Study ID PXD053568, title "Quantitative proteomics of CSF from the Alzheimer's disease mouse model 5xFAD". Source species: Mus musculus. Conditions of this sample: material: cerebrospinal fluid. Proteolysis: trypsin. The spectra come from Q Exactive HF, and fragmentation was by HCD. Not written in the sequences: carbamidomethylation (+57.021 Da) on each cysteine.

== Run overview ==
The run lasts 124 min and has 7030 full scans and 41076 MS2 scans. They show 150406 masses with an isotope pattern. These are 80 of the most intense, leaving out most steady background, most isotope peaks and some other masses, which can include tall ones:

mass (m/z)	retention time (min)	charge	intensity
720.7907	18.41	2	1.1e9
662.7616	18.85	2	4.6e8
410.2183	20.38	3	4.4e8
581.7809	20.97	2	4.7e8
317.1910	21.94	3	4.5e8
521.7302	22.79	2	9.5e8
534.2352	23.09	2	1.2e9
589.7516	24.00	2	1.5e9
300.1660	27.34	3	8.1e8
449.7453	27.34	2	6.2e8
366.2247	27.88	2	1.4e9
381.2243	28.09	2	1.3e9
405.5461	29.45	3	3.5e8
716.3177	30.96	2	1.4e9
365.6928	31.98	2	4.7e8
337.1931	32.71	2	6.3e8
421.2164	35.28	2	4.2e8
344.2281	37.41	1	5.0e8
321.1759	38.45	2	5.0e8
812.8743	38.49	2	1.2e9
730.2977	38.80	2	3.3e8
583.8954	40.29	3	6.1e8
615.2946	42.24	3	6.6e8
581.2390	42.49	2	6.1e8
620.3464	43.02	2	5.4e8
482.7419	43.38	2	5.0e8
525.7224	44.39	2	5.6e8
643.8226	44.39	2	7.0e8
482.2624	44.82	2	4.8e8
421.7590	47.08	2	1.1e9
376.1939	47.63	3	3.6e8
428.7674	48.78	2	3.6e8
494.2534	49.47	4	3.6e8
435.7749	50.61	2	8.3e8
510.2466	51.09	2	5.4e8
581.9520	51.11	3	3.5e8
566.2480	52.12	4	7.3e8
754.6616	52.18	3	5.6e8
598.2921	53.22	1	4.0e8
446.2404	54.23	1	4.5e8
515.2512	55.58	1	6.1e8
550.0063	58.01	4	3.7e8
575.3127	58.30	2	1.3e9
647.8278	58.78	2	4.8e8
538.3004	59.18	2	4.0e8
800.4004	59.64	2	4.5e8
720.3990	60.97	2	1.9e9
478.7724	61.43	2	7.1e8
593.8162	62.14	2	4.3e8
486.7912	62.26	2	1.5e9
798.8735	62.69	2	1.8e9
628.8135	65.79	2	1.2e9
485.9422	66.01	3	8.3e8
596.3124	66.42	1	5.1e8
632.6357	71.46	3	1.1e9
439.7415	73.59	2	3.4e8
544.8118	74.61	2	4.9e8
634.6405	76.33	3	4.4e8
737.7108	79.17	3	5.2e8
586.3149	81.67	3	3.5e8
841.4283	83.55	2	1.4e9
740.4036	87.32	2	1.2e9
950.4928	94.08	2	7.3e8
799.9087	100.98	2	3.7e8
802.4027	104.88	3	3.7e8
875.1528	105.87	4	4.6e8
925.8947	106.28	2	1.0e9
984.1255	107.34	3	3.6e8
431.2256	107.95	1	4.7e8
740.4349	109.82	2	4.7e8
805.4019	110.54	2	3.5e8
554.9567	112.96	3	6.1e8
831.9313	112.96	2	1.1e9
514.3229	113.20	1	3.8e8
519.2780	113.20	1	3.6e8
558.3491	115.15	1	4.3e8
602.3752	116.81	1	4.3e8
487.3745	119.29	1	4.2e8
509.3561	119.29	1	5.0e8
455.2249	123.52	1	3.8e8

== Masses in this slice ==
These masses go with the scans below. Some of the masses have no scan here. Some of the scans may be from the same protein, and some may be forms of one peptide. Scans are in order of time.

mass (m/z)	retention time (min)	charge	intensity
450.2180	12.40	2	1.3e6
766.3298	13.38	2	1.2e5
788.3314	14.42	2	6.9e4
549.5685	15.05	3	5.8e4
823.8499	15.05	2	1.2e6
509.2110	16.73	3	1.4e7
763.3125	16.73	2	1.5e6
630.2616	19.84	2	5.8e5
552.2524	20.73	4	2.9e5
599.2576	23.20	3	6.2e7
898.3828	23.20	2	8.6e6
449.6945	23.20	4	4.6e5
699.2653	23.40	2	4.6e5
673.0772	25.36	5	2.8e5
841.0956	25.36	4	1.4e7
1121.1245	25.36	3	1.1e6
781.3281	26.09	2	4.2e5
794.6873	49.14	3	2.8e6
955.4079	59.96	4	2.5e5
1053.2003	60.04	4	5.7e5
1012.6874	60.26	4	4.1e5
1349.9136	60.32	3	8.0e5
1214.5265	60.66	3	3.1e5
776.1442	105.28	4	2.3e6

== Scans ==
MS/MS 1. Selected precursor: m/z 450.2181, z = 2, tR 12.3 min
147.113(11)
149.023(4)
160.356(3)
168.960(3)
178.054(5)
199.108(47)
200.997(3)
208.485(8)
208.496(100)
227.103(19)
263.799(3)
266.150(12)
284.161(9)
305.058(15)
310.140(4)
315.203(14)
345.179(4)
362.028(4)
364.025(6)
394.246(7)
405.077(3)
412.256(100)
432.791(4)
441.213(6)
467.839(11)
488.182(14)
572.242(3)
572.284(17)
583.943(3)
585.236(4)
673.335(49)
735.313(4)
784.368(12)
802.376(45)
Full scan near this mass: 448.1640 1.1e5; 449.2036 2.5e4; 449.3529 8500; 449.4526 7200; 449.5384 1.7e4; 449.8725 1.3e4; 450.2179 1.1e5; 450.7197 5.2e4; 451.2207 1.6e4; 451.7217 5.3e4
Ranked matches:
1. PETCPPAK (very strong)
From: SPARC-like protein 1 (Sparcl1, P70663)
Fragment assignments:
mz,ion
147.113,y1
199.108,a2
227.103,b2
266.150,internal PPA
310.140,b3-H2O
315.203,y3
394.246,y4-H2O
412.256,y4
441.213,prec-H2O²⁺
488.182,b4
572.284,y5
585.236,b5
673.335,y6
735.313,b7-H2O
784.368,y7-H2O
802.376,y7

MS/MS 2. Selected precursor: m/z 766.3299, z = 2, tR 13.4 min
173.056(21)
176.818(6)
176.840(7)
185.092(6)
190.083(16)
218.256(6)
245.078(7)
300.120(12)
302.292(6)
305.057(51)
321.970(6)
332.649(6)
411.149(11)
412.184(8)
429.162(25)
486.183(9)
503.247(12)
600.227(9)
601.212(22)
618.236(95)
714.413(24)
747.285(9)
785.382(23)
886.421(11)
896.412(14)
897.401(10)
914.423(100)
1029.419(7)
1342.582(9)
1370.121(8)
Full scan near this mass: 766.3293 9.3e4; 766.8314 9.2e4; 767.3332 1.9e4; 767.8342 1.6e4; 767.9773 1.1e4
Ranked matches:
1. KAESSPNAEPSDEGN (strong)
From: SPARC-like protein 1 (Sparcl1, P70663)
Fragment assignments:
mz,ion
173.056,y2-NH3
185.092,internal SP
190.083,y2
245.078,internal DE
300.120,internal PSD
412.184,internal PNAE
429.162,internal EPSD
486.183,internal PSDEG
503.247,b5
600.227,y6-H2O
601.212,y6-NH3
618.236,y6
747.285,y7
785.382,b8
896.412,b9-H2O
897.401,b9-NH3
914.423,b9
1029.419,y10
1342.582,b13

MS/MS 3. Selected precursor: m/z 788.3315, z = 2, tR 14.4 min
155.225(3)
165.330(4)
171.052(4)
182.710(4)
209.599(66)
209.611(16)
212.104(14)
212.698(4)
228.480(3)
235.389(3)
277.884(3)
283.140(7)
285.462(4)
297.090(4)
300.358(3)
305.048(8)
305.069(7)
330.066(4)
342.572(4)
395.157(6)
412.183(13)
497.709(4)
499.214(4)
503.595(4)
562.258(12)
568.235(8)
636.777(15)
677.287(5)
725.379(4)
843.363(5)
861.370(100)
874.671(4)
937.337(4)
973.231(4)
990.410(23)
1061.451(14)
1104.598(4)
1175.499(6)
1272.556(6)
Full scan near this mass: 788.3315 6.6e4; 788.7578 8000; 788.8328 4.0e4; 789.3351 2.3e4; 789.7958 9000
Ranked matches:
1. ESSPNAEPSDEGNSR (very strong)
From: SPARC-like protein 1 (Sparcl1, P70663)
Fragment assignments:
mz,ion
212.104,internal PN
283.140,internal PNA
412.183,internal PNAE
562.258,y5
568.235,b6-H2O
636.777,y12²⁺
677.287,y6
843.363,y8-H2O
861.370,y8
990.410,y9
1061.451,y10
1175.499,y11
1272.556,y12

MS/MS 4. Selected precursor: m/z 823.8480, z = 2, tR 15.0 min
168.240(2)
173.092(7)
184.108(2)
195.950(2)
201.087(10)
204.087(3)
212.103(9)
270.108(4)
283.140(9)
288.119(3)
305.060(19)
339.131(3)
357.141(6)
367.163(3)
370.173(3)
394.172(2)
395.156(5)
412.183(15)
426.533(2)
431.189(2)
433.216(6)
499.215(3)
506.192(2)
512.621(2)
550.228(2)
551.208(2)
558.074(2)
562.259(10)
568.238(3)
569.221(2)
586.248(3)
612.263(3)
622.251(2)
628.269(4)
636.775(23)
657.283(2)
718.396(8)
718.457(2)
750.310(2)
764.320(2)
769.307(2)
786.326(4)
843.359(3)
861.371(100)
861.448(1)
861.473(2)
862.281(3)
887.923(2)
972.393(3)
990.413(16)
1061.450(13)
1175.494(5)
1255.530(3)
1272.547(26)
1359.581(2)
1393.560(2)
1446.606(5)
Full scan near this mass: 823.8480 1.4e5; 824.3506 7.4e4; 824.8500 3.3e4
Relative to scan 3, this peptide measures about 71.03 Da heavier. Shared peaks include scan 3's y5, y8, y9, y10, y11, y12 and y12²⁺.
Ranked matches:
1. AESSPNAEPSDEGNSR (very strong)
From: SPARC-like protein 1 (Sparcl1, P70663)
Fragment assignments:
mz,ion
173.092,a2
184.108,internal PN-CO
201.087,b2
212.103,internal PN
270.108,b3-H2O
283.140,internal PNA
288.119,b3
357.141,b4-H2O
370.173,internal SPNA
412.183,internal PNAE
431.189,y8²⁺
433.216,y4
562.259,y5
568.238,b6-H2O
569.221,b6-NH3
586.248,b6
628.269,y12-NH3²⁺
636.775,y12²⁺
657.283,b7
764.320,y7
769.307,b8-NH3
786.326,b8
843.359,y8-H2O
861.371,y8
990.413,y9
1061.450,y10
1175.494,y11
1255.530,y12-NH3
1272.547,y12
1359.581,y13
1446.606,y14

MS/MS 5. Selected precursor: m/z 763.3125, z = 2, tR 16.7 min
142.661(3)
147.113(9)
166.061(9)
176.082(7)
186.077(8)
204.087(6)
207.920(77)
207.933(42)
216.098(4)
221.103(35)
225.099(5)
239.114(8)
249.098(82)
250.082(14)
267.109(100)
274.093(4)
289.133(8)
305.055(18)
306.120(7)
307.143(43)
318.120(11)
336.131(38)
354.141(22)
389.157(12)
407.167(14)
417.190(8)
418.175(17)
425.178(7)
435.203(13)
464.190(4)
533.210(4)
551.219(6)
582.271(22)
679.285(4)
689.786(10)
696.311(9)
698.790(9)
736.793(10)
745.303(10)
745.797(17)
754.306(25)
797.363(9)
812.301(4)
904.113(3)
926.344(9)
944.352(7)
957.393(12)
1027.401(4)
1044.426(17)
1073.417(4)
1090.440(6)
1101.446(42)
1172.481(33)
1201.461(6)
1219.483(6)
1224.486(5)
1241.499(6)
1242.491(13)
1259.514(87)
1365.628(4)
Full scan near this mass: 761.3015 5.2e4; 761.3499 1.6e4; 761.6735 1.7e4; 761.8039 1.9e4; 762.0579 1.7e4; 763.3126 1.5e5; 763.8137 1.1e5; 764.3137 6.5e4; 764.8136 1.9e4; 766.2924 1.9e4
Ranked matches:
1. EHSAGSCTNFQCK (very strong)
From: SPARC-like protein 1 (Sparcl1, P70663)
Fragment assignments:
mz,ion
147.113,y1
216.098,internal TN
225.099,internal HS
239.114,a2
249.098,b2-H2O
267.109,b2
289.133,y2-H2O
307.143,y2
336.131,b3-H2O
354.141,b3
407.167,b4-H2O
417.190,y3-H2O
418.175,y3-NH3
425.178,b4
435.203,y3
464.190,b5-H2O
582.271,y4
679.285,y5-NH3
689.786,y12-H2O²⁺
696.311,y5
698.790,y12²⁺
754.306,prec-H2O²⁺
797.363,y6
812.301,b8-H2O
926.344,b9-H2O
944.352,b9
957.393,y7
1027.401,y8-NH3
1044.426,y8
1073.417,b10-H2O
1101.446,y9
1172.481,y10
1201.461,b11-H2O
1219.483,b11
1241.499,y11-H2O
1242.491,y11-NH3
1259.514,y11

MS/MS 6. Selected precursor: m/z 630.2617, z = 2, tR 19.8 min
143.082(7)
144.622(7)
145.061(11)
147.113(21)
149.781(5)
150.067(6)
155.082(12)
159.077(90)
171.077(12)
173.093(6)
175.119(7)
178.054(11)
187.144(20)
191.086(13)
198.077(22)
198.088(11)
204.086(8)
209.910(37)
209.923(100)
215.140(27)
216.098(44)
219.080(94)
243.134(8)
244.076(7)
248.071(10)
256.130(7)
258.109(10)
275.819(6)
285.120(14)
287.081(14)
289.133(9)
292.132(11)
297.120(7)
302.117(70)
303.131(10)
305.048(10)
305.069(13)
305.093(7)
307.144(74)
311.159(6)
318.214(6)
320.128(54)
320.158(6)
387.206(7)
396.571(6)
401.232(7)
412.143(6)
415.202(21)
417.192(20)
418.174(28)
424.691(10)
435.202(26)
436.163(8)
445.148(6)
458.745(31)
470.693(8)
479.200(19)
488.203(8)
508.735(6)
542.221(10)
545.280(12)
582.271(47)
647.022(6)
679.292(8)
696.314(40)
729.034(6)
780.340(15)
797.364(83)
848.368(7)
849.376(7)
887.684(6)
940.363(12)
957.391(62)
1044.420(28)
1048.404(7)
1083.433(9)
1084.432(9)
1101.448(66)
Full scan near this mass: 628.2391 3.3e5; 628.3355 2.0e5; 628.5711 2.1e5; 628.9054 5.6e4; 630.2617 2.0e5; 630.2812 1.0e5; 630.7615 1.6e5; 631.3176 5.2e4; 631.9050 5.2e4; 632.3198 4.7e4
Compared with scan 5, the neutral mass is about 266.10 Da lighter. Recurring here: scan 5's y2, y3, y4, y5, y6, y7, y8 and y9. Shifted by that mass: scan 5's b4 to 159.077 (b2 here).
Ranked matches:
1. SAGSCTNFQCK (very strong)
From: SPARC-like protein 1 (Sparcl1, P70663)
Fragment assignments:
mz,ion
145.061,internal GS
147.113,y1
159.077,b2
198.088,b3-H2O
216.098,b3
248.071,internal SC
285.120,b4-H2O
287.081,internal GSC-H2O
289.133,y2-H2O
303.131,b4
305.093,internal GSC
307.144,y2
417.192,y3-H2O
418.174,y3-NH3
435.202,y3
436.163,internal FQC
445.148,b5-H2O
479.200,y7²⁺
542.221,y9-H2O²⁺
582.271,y4
679.292,y5-NH3
696.314,y5
780.340,y6-NH3
797.364,y6
940.363,y7-NH3
957.391,y7
1044.420,y8
1083.433,y9-H2O
1084.432,y9-H2O 13C
1101.448,y9

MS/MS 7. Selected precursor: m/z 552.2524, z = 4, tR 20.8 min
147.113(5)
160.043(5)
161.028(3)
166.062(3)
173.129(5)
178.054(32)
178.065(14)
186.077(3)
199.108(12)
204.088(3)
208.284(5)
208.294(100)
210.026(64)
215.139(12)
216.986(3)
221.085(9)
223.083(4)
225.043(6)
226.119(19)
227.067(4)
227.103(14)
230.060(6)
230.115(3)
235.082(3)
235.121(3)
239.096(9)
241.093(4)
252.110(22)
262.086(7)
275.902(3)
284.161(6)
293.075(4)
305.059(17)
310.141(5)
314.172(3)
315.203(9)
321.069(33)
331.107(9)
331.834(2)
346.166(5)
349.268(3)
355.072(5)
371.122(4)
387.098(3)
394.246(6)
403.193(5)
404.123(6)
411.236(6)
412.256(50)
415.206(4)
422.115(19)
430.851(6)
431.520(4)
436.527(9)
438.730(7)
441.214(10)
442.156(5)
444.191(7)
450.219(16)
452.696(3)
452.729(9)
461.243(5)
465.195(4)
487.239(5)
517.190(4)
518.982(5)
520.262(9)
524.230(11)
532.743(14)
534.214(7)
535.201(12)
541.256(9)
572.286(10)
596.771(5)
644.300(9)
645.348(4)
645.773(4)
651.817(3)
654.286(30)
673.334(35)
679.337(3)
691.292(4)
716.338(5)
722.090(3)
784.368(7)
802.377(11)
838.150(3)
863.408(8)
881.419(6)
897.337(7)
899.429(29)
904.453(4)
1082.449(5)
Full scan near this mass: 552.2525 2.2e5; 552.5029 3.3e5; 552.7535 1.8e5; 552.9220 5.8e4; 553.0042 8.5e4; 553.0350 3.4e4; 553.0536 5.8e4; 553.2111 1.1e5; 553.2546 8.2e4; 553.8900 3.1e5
Compared with scan 1, the neutral mass is about 1306.56 Da heavier. The peaks in common include scan 1's y1, y3, y4, y5, y6 and y7.
Ranked matches:
1. PQGKPHCVCQDPETCPPAK (very strong)
From: SPARC-like protein 1 (Sparcl1, P70663)
Fragment assignments:
mz,ion
147.113,y1
226.119,b2
314.172,b6-H2O²⁺
315.203,y3
394.246,y4-H2O
403.193,b7²⁺
404.123,internal CQD
411.236,b4
412.256,y4
436.527,b11³⁺
441.214,y8-H2O²⁺
450.219,y8²⁺
452.729,b8²⁺
524.230,b9-NH3²⁺
532.743,b9²⁺
572.286,y5
596.771,b10²⁺
645.348,b6
645.773,b11-NH3²⁺
654.286,b11²⁺
673.334,y6
784.368,y7-H2O
802.377,y7
881.419,y8-H2O
899.429,y8
904.453,b8

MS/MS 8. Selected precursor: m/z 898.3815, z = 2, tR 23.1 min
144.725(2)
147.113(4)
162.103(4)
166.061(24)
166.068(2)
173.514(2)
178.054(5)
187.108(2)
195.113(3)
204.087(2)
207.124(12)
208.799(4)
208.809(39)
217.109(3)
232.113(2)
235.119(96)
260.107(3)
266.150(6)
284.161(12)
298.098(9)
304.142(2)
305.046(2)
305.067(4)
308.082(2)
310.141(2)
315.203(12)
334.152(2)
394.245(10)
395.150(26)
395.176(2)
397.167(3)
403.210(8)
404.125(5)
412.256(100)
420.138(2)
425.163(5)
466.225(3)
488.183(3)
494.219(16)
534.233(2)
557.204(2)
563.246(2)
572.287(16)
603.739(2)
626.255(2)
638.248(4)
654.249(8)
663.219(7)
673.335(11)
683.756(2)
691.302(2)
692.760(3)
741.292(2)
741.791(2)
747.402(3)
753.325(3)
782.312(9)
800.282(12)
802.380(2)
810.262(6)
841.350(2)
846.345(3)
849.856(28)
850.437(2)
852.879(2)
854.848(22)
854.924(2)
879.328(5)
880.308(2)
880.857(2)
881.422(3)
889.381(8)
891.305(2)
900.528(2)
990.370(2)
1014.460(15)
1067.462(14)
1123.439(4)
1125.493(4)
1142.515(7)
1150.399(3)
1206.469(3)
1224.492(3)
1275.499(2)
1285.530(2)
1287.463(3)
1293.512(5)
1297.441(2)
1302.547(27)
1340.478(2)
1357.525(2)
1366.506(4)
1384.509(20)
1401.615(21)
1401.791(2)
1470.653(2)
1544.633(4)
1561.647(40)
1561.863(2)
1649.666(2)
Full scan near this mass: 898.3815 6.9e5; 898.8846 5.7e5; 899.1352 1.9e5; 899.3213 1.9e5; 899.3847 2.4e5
Against scan 7, the neutral mass is about 410.23 Da lighter. Shared peaks include that scan's y1, y3, y4, y5, y6 and y7. Shifted by that mass: scan 7's b6 to 235.119 (b2 here), b8 to 494.219 (b4 here).
Ranked matches:
1. PHCVCQDPETCPPAK (very strong)
From: SPARC-like protein 1 (Sparcl1, P70663)
Fragment assignments:
mz,ion
147.113,y1
195.113,internal PP
207.124,a2
217.109,b2-H2O
232.113,internal CV-CO
235.119,b2
260.107,internal CV
266.150,internal PPA
298.098,internal HC
315.203,y3
394.245,y4-H2O
395.150,b3
397.167,internal HCV
404.125,internal CQD
412.256,y4
420.138,internal CVC
466.225,a4
488.183,internal PETC
494.219,b4
563.246,y10-NH3²⁺
572.287,y5
603.739,b10-H2O²⁺
626.255,a5
654.249,b5
673.335,y6
683.756,b11-H2O²⁺
692.760,b11²⁺
741.292,b12²⁺
741.791,b12²⁺ 13C
782.312,b6
802.380,y7
841.350,y14-NH3²⁺
849.856,y14²⁺
879.328,b7-H2O
880.308,b7-NH3
881.422,y8-H2O
889.381,prec-H2O²⁺
1014.460,y9
1123.439,b9
1125.493,y10-NH3
1142.515,y10
1206.469,b10-H2O
1285.530,y11-NH3
1302.547,y11
1366.506,b11-H2O
1384.509,b11
1401.615,y12
1544.633,y13-NH3
1561.647,y13
1649.666,b14

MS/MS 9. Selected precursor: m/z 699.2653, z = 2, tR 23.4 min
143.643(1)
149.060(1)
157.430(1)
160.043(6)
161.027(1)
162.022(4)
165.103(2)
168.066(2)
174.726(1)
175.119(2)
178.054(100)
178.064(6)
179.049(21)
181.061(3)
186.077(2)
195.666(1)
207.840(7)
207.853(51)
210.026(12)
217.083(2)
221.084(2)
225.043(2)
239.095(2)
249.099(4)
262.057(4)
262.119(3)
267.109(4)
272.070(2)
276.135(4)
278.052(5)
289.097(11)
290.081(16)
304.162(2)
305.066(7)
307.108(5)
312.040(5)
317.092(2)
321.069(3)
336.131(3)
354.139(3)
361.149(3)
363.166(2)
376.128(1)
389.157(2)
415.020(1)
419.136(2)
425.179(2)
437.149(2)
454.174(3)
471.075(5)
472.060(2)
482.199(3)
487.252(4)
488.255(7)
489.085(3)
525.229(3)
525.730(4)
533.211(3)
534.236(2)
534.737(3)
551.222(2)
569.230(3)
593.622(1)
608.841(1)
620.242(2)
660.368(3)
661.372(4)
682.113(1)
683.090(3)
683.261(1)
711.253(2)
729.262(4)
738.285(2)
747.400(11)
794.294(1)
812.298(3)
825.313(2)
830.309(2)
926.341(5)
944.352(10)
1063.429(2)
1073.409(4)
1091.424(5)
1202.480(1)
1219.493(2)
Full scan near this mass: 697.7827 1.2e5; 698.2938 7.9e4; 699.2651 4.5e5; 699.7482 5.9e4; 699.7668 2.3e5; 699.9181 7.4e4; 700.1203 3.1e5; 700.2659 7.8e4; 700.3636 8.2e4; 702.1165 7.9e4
Against scan 5, this peptide measures about 128.09 Da lighter. Recurring here: scan 5's b2, b3, b4, b9 and b11. Moved by the same mass: that scan's y2 to 179.049 (y1 here), y3 to 307.108 (y2 here), y4 to 454.174 (y3 here).
Ranked matches:
1. EHSAGSCTNFQC (very strong)
From: SPARC-like protein 1 (Sparcl1, P70663)
Fragment assignments:
mz,ion
179.049,y1
249.099,b2-H2O
267.109,b2
289.097,y2-H2O
290.081,y2-NH3
307.108,y2
336.131,b3-H2O
354.139,b3
363.166,internal TNF
376.128,internal CTN
425.179,b4
437.149,y3-NH3
454.174,y3
482.199,b5
551.222,b6-H2O
569.230,b6
711.253,b7-H2O
729.262,b7
812.298,b8-H2O
830.309,b8
926.341,b9-H2O
944.352,b9
1063.429,a10
1073.409,b10-H2O
1091.424,b10
1219.493,b11

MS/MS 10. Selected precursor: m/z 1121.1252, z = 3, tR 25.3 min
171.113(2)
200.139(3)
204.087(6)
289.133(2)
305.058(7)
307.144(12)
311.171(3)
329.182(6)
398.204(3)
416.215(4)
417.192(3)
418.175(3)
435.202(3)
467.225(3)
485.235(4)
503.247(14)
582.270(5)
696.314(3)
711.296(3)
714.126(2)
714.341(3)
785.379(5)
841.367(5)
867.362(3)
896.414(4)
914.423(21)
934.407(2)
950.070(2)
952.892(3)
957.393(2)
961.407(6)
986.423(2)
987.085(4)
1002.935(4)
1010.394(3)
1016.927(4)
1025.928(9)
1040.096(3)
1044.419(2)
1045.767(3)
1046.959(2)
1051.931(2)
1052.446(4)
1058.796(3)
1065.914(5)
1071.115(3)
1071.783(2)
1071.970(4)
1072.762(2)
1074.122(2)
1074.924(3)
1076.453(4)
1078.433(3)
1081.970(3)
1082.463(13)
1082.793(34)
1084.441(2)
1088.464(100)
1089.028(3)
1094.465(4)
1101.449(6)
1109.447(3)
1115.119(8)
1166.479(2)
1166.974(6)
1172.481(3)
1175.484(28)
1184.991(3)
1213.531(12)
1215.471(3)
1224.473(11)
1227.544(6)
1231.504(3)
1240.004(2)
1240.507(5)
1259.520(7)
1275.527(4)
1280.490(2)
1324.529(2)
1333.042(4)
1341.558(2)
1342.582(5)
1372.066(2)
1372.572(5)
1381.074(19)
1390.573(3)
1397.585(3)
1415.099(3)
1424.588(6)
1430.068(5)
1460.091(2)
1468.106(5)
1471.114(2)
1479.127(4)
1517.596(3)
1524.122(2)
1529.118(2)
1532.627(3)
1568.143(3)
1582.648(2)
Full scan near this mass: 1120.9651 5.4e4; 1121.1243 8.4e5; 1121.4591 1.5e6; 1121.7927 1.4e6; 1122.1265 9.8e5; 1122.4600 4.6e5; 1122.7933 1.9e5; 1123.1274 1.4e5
Relative to scan 2, this peptide measures about 1829.71 Da heavier. Recurring here: scan 2's b5, b8, b9 and b13.
Ranked matches:
1. KAESSPNAEPSDEGNS(ph)REHSAGSCTNFQCK (strong)
From: SPARC-like protein 1 (Sparcl1, P70663)
Fragment assignments:
mz,ion
200.139,b2
289.133,y2-H2O
307.144,y2
311.171,b3-H2O
329.182,b3
398.204,b4-H2O
416.215,b4
417.192,y3-H2O
418.175,y3-NH3
435.202,y3
485.235,b5-H2O
503.247,b5
582.270,y4
696.314,y5
714.341,b7
785.379,b8
841.367,y14²⁺
896.414,b9-H2O
914.423,b9
934.407,b18-H3PO4²⁺
957.393,y7
961.407,y17-H3PO4²⁺
1002.935,b19-H3PO4²⁺
1010.394,y17²⁺
1025.928,y18-H3PO4²⁺
1044.419,y8
1051.931,b19²⁺
1065.914,y18-H2O²⁺
1074.924,y18²⁺
1081.970,b21-H3PO4²⁺
1088.464,prec-H3PO4³⁺
1101.449,y9
1115.119,prec-H2O³⁺
1172.481,y10
1175.484,y21-H3PO4²⁺
1213.531,b12
1215.471,y21-H2O²⁺
1224.473,y21²⁺
1240.004,y22-H3PO4²⁺
1240.507,y22-H3PO4²⁺ 13C
1259.520,y11
1275.527,y23-H3PO4²⁺
1280.490,y22-NH3²⁺
1324.529,y23²⁺
1341.558,b26-H3PO4²⁺
1342.582,b13
1381.074,y25-H3PO4²⁺
1415.099,b27-H3PO4²⁺
1424.588,y26-H3PO4²⁺
1430.068,y25²⁺
1468.106,y27-H3PO4²⁺
1479.127,b28-H3PO4²⁺
1532.627,y28-H3PO4²⁺
1568.143,y29-H3PO4²⁺
1582.648,b16-H3PO4

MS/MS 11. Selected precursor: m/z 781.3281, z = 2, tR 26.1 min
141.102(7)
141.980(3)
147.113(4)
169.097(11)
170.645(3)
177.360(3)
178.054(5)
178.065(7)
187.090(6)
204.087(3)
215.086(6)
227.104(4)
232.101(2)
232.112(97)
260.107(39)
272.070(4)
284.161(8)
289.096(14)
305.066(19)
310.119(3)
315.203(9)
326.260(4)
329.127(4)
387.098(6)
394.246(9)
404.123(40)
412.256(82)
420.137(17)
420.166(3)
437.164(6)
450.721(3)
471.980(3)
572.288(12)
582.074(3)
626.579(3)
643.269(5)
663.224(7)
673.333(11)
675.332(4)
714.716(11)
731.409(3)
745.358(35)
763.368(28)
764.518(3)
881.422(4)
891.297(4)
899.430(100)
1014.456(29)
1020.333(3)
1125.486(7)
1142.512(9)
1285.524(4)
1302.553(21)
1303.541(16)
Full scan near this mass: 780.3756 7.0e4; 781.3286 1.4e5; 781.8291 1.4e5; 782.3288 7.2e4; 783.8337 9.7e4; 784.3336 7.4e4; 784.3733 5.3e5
Relative to scan 8, this peptide measures about 234.11 Da lighter. Shared peaks include that scan's y1, y3, y4, y5, y6, y9, y10 and y11. Moved by the same mass: scan 8's b4 to 260.107 (b2 here), b5 to 420.137 (b3 here).
Ranked matches:
1. CVCQDPETCPPAK (very strong)
From: SPARC-like protein 1 (Sparcl1, P70663)
Fragment assignments:
mz,ion
141.102,internal PA-CO
147.113,y1
169.097,internal PA
227.104,internal PE
232.112,a2
260.107,b2
289.096,internal CQ
315.203,y3
394.246,y4-H2O
404.123,internal CQD
412.256,y4
420.137,b3
572.288,y5
643.269,y11-NH3²⁺
663.224,b5
673.333,y6
881.422,y8-H2O
899.430,y8
1014.456,y9
1125.486,y10-NH3
1142.512,y10
1285.524,y11-NH3
1302.553,y11

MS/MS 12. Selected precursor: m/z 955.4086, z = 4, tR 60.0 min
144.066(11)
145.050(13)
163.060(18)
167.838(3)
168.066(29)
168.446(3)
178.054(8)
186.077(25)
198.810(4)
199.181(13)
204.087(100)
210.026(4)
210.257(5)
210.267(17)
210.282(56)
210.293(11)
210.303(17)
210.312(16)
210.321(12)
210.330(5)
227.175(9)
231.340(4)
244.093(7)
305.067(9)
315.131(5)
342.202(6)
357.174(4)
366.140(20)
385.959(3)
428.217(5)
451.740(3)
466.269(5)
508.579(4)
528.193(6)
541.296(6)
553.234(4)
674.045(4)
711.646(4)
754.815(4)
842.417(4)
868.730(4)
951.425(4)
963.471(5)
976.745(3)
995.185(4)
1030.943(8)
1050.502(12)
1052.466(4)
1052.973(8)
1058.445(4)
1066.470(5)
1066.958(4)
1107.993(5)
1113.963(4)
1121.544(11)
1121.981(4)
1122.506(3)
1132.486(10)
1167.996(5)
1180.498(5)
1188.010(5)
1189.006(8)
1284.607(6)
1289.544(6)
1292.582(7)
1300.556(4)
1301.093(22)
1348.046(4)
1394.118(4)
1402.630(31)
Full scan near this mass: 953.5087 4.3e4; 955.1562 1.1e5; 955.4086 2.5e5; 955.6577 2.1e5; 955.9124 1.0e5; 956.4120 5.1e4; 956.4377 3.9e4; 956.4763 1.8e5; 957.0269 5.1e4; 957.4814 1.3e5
Ranked matches:
1. ILDQACGTDN(HexNAc2Hex5)QTYASSCHLFATK picked at isotope +1 (strong)
From: SPARC-like protein 1 (Sparcl1, P70663)
Fragment assignments:
mz,ion
144.066,ox HexNAc fragment
168.066,ox HexNAc-2H2O
186.077,ox HexNAc-H2O
199.181,a2
204.087,ox HexNAc
227.175,b2
244.093,internal DQ
315.131,internal DQA
342.202,b3
357.174,internal LDQ
366.140,ox HexHexNAc
428.217,internal LDQA
466.269,y4
528.193,ox Hex2HexNAc
541.296,b5
963.471,y8
1030.943,y18²⁺
1050.502,y9
1066.470,y19²⁺
1121.544,y10
1121.981,y20-NH3²⁺
1188.010,y21²⁺
1284.607,y11
1300.556,b12-NH3
1301.093,Y0²⁺
1402.630,Y1²⁺

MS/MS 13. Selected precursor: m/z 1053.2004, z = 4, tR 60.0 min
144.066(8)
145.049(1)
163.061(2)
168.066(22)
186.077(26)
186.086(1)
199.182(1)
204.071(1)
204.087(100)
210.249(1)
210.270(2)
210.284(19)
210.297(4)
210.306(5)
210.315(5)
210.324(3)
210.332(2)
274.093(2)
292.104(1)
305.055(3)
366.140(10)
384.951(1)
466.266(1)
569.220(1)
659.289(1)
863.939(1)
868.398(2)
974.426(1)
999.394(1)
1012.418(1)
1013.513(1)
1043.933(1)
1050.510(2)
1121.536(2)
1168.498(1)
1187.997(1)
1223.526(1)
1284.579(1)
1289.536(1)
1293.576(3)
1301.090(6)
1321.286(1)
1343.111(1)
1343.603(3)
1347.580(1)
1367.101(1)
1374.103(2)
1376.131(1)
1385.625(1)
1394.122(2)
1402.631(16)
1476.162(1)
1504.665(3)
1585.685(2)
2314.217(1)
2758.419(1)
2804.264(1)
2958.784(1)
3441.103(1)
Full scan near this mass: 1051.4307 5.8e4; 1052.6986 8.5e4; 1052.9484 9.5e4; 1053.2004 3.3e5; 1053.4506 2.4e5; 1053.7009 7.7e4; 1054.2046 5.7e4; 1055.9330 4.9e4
Ranked matches:
1. ILDQACGTDNQTYASSCHLFATK plus an N-glycan near 1607 Da; its composition is open, taking the precursor as the M+2 isotope peak (strong)
From: SPARC-like protein 1 (Sparcl1, P70663)
Fragment assignments:
mz,ion
144.066,ox HexNAc fragment
168.066,ox HexNAc-2H2O
186.077,ox HexNAc-H2O
199.182,a2
204.087,ox HexNAc
366.140,ox HexHexNAc
466.266,y4
974.426,b9
1050.510,y9
1121.536,y10
1168.498,b21-H2O²⁺
1187.997,y21²⁺
1284.579,y11
1301.090,Y0²⁺
1385.625,y12
1402.631,Y1²⁺
2804.264,Y1

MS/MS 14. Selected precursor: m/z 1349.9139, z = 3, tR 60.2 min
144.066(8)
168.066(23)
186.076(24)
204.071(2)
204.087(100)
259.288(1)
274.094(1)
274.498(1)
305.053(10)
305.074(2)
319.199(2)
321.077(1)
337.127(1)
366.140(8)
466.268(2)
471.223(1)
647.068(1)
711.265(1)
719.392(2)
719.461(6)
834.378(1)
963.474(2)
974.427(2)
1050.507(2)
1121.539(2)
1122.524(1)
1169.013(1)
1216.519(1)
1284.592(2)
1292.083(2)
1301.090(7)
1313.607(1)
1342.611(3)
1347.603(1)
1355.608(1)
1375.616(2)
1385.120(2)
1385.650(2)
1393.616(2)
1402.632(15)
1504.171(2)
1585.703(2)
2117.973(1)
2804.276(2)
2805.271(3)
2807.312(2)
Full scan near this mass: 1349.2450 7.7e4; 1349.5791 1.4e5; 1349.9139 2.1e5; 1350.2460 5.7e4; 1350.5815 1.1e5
Ranked matches:
1. ILDQACGTDNQTYASSCHLFATK, glycosylated (about 1445 Da of glycan, composition uncertain), taking the precursor as the M+2 isotope peak (strong)
From: SPARC-like protein 1 (Sparcl1, P70663)
Fragment assignments:
mz,ion
144.066,ox HexNAc fragment
168.066,ox HexNAc-2H2O
186.076,ox HexNAc-H2O
204.087,ox HexNAc
319.199,y3
366.140,ox HexHexNAc
466.268,y4
963.474,y8
974.427,b9
1050.507,y9
1121.539,y10
1169.013,b21-NH3²⁺
1216.519,b11
1284.592,y11
1301.090,Y0²⁺
1385.650,y12
1402.632,Y1²⁺
1504.171,Y2²⁺
2804.276,Y1
2805.271,Y1 13C

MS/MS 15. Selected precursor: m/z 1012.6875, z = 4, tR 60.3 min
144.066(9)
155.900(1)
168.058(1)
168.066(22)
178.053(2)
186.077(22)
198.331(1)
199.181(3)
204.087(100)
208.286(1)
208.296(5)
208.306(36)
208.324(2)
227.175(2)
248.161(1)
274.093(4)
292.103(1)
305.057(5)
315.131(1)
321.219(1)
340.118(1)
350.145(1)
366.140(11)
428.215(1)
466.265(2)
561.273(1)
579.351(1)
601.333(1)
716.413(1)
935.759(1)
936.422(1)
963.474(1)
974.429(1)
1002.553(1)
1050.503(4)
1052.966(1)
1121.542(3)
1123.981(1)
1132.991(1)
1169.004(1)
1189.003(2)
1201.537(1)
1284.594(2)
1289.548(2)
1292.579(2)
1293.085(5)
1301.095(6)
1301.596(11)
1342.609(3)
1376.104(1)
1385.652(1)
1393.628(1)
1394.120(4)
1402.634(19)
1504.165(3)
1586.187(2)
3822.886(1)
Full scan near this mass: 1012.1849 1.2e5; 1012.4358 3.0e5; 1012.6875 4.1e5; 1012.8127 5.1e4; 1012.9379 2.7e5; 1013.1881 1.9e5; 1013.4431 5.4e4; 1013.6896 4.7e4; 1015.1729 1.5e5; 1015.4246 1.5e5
Ranked matches:
1. ILDQACGTDNQTYASSCHLFATK plus an N-glycan near 1445 Da; its composition is open, taking the precursor as the M+2 isotope peak (strong)
From: SPARC-like protein 1 (Sparcl1, P70663)
Fragment assignments:
mz,ion
144.066,ox HexNAc fragment
168.066,ox HexNAc-2H2O
186.077,ox HexNAc-H2O
199.181,a2
204.087,ox HexNAc
227.175,b2
248.161,y2
315.131,internal DQA
366.140,ox HexHexNAc
428.215,internal LDQA
466.265,y4
561.273,y10²⁺
579.351,y5
716.413,y6
963.474,y8
974.429,b9
1050.503,y9
1121.542,y10
1132.991,b20-H2O²⁺
1169.004,b21-NH3²⁺
1284.594,y11
1301.095,Y0²⁺
1301.596,Y0²⁺ 13C
1385.652,y12
1402.634,Y1²⁺
1504.165,Y2²⁺

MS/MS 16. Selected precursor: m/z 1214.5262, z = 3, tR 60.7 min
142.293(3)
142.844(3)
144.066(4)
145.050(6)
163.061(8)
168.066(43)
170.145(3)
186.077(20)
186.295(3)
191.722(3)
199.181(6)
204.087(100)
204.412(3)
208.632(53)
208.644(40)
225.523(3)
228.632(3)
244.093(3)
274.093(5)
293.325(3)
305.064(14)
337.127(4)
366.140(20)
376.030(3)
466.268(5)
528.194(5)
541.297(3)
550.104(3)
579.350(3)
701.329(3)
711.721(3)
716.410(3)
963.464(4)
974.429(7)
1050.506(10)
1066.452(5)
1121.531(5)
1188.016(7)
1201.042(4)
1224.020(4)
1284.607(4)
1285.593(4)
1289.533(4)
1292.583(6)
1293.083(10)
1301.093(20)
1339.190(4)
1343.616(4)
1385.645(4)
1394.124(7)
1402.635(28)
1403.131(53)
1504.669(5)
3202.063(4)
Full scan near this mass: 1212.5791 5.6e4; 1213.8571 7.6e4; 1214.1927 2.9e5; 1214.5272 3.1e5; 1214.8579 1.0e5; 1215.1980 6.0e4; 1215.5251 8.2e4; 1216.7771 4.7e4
Ranked matches:
1. ILDQACGTDNQTYASSCHLFATK with an N-glycan of about 1038 Da, composition not settled, taking the precursor as the M+2 isotope peak (strong)
From: SPARC-like protein 1 (Sparcl1, P70663)
Fragment assignments:
mz,ion
144.066,ox HexNAc fragment
168.066,ox HexNAc-2H2O
186.077,ox HexNAc-H2O
199.181,a2
204.087,ox HexNAc
244.093,internal DQ
366.140,ox HexHexNAc
466.268,y4
528.194,ox Hex2HexNAc
541.297,b5
579.350,y5
701.329,b6
716.410,y6
963.464,y8
974.429,b9
1050.506,y9
1066.452,y19²⁺
1121.531,y10
1188.016,y21²⁺
1284.607,y11
1301.093,Y0²⁺
1385.645,y12
1402.635,Y1²⁺
1403.131,Y1²⁺ 13C

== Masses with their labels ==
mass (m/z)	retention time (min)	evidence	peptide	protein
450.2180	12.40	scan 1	PETCPPAK	Sparcl1
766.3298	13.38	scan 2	KAESSPNAEPSDEGN	Sparcl1
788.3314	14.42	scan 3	ESSPNAEPSDEGNSR	Sparcl1
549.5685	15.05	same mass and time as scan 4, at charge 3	AESSPNAEPSDEGNSR	Sparcl1
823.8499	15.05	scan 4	AESSPNAEPSDEGNSR	Sparcl1
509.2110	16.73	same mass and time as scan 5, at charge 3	EHSAGSCTNFQCK	Sparcl1
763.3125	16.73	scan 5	EHSAGSCTNFQCK	Sparcl1
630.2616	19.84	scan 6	SAGSCTNFQCK	Sparcl1
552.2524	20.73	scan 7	PQGKPHCVCQDPETCPPAK	Sparcl1
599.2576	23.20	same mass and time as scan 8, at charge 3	PHCVCQDPETCPPAK	Sparcl1
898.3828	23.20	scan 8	PHCVCQDPETCPPAK	Sparcl1
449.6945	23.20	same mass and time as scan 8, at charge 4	PHCVCQDPETCPPAK	Sparcl1
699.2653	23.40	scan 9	EHSAGSCTNFQC	Sparcl1
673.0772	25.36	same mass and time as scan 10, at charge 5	KAESSPNAEPSDEGNS(ph)REHSAGSCTNFQCK	Sparcl1
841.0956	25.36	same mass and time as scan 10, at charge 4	KAESSPNAEPSDEGNS(ph)REHSAGSCTNFQCK	Sparcl1
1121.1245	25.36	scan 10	KAESSPNAEPSDEGNS(ph)REHSAGSCTNFQCK	Sparcl1
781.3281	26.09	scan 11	CVCQDPETCPPAK	Sparcl1
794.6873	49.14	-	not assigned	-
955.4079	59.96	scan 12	ILDQACGTDN(HexNAc2Hex5)QTYASSCHLFATK picked at isotope +1	Sparcl1
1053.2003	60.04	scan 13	ILDQACGTDNQTYASSCHLFATK carrying about 1607 Da of N-glycan of unsettled composition, taking the precursor as the M+2 isotope peak	Sparcl1
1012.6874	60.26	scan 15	ILDQACGTDNQTYASSCHLFATK with an N-glycan of about 1445 Da, composition not settled, taking the precursor as the M+2 isotope peak	Sparcl1
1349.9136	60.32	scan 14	ILDQACGTDNQTYASSCHLFATK carrying about 1445 Da of N-glycan of unsettled composition, taking the precursor as the M+2 isotope peak	Sparcl1
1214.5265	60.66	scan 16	ILDQACGTDNQTYASSCHLFATK with an N-glycan of about 1038 Da, composition not settled, taking the precursor as the M+2 isotope peak	Sparcl1
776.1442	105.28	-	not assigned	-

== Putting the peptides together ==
- Scans 1, 2, 3, 4, 5, 6, 7, 8, 9, 10, 11, 12, 13, 14, 15 and 16: 12 peptides of SPARC-like protein 1 (Sparcl1, P70663). These scans cover residues 396-425 and 434-475 of its 650 residues.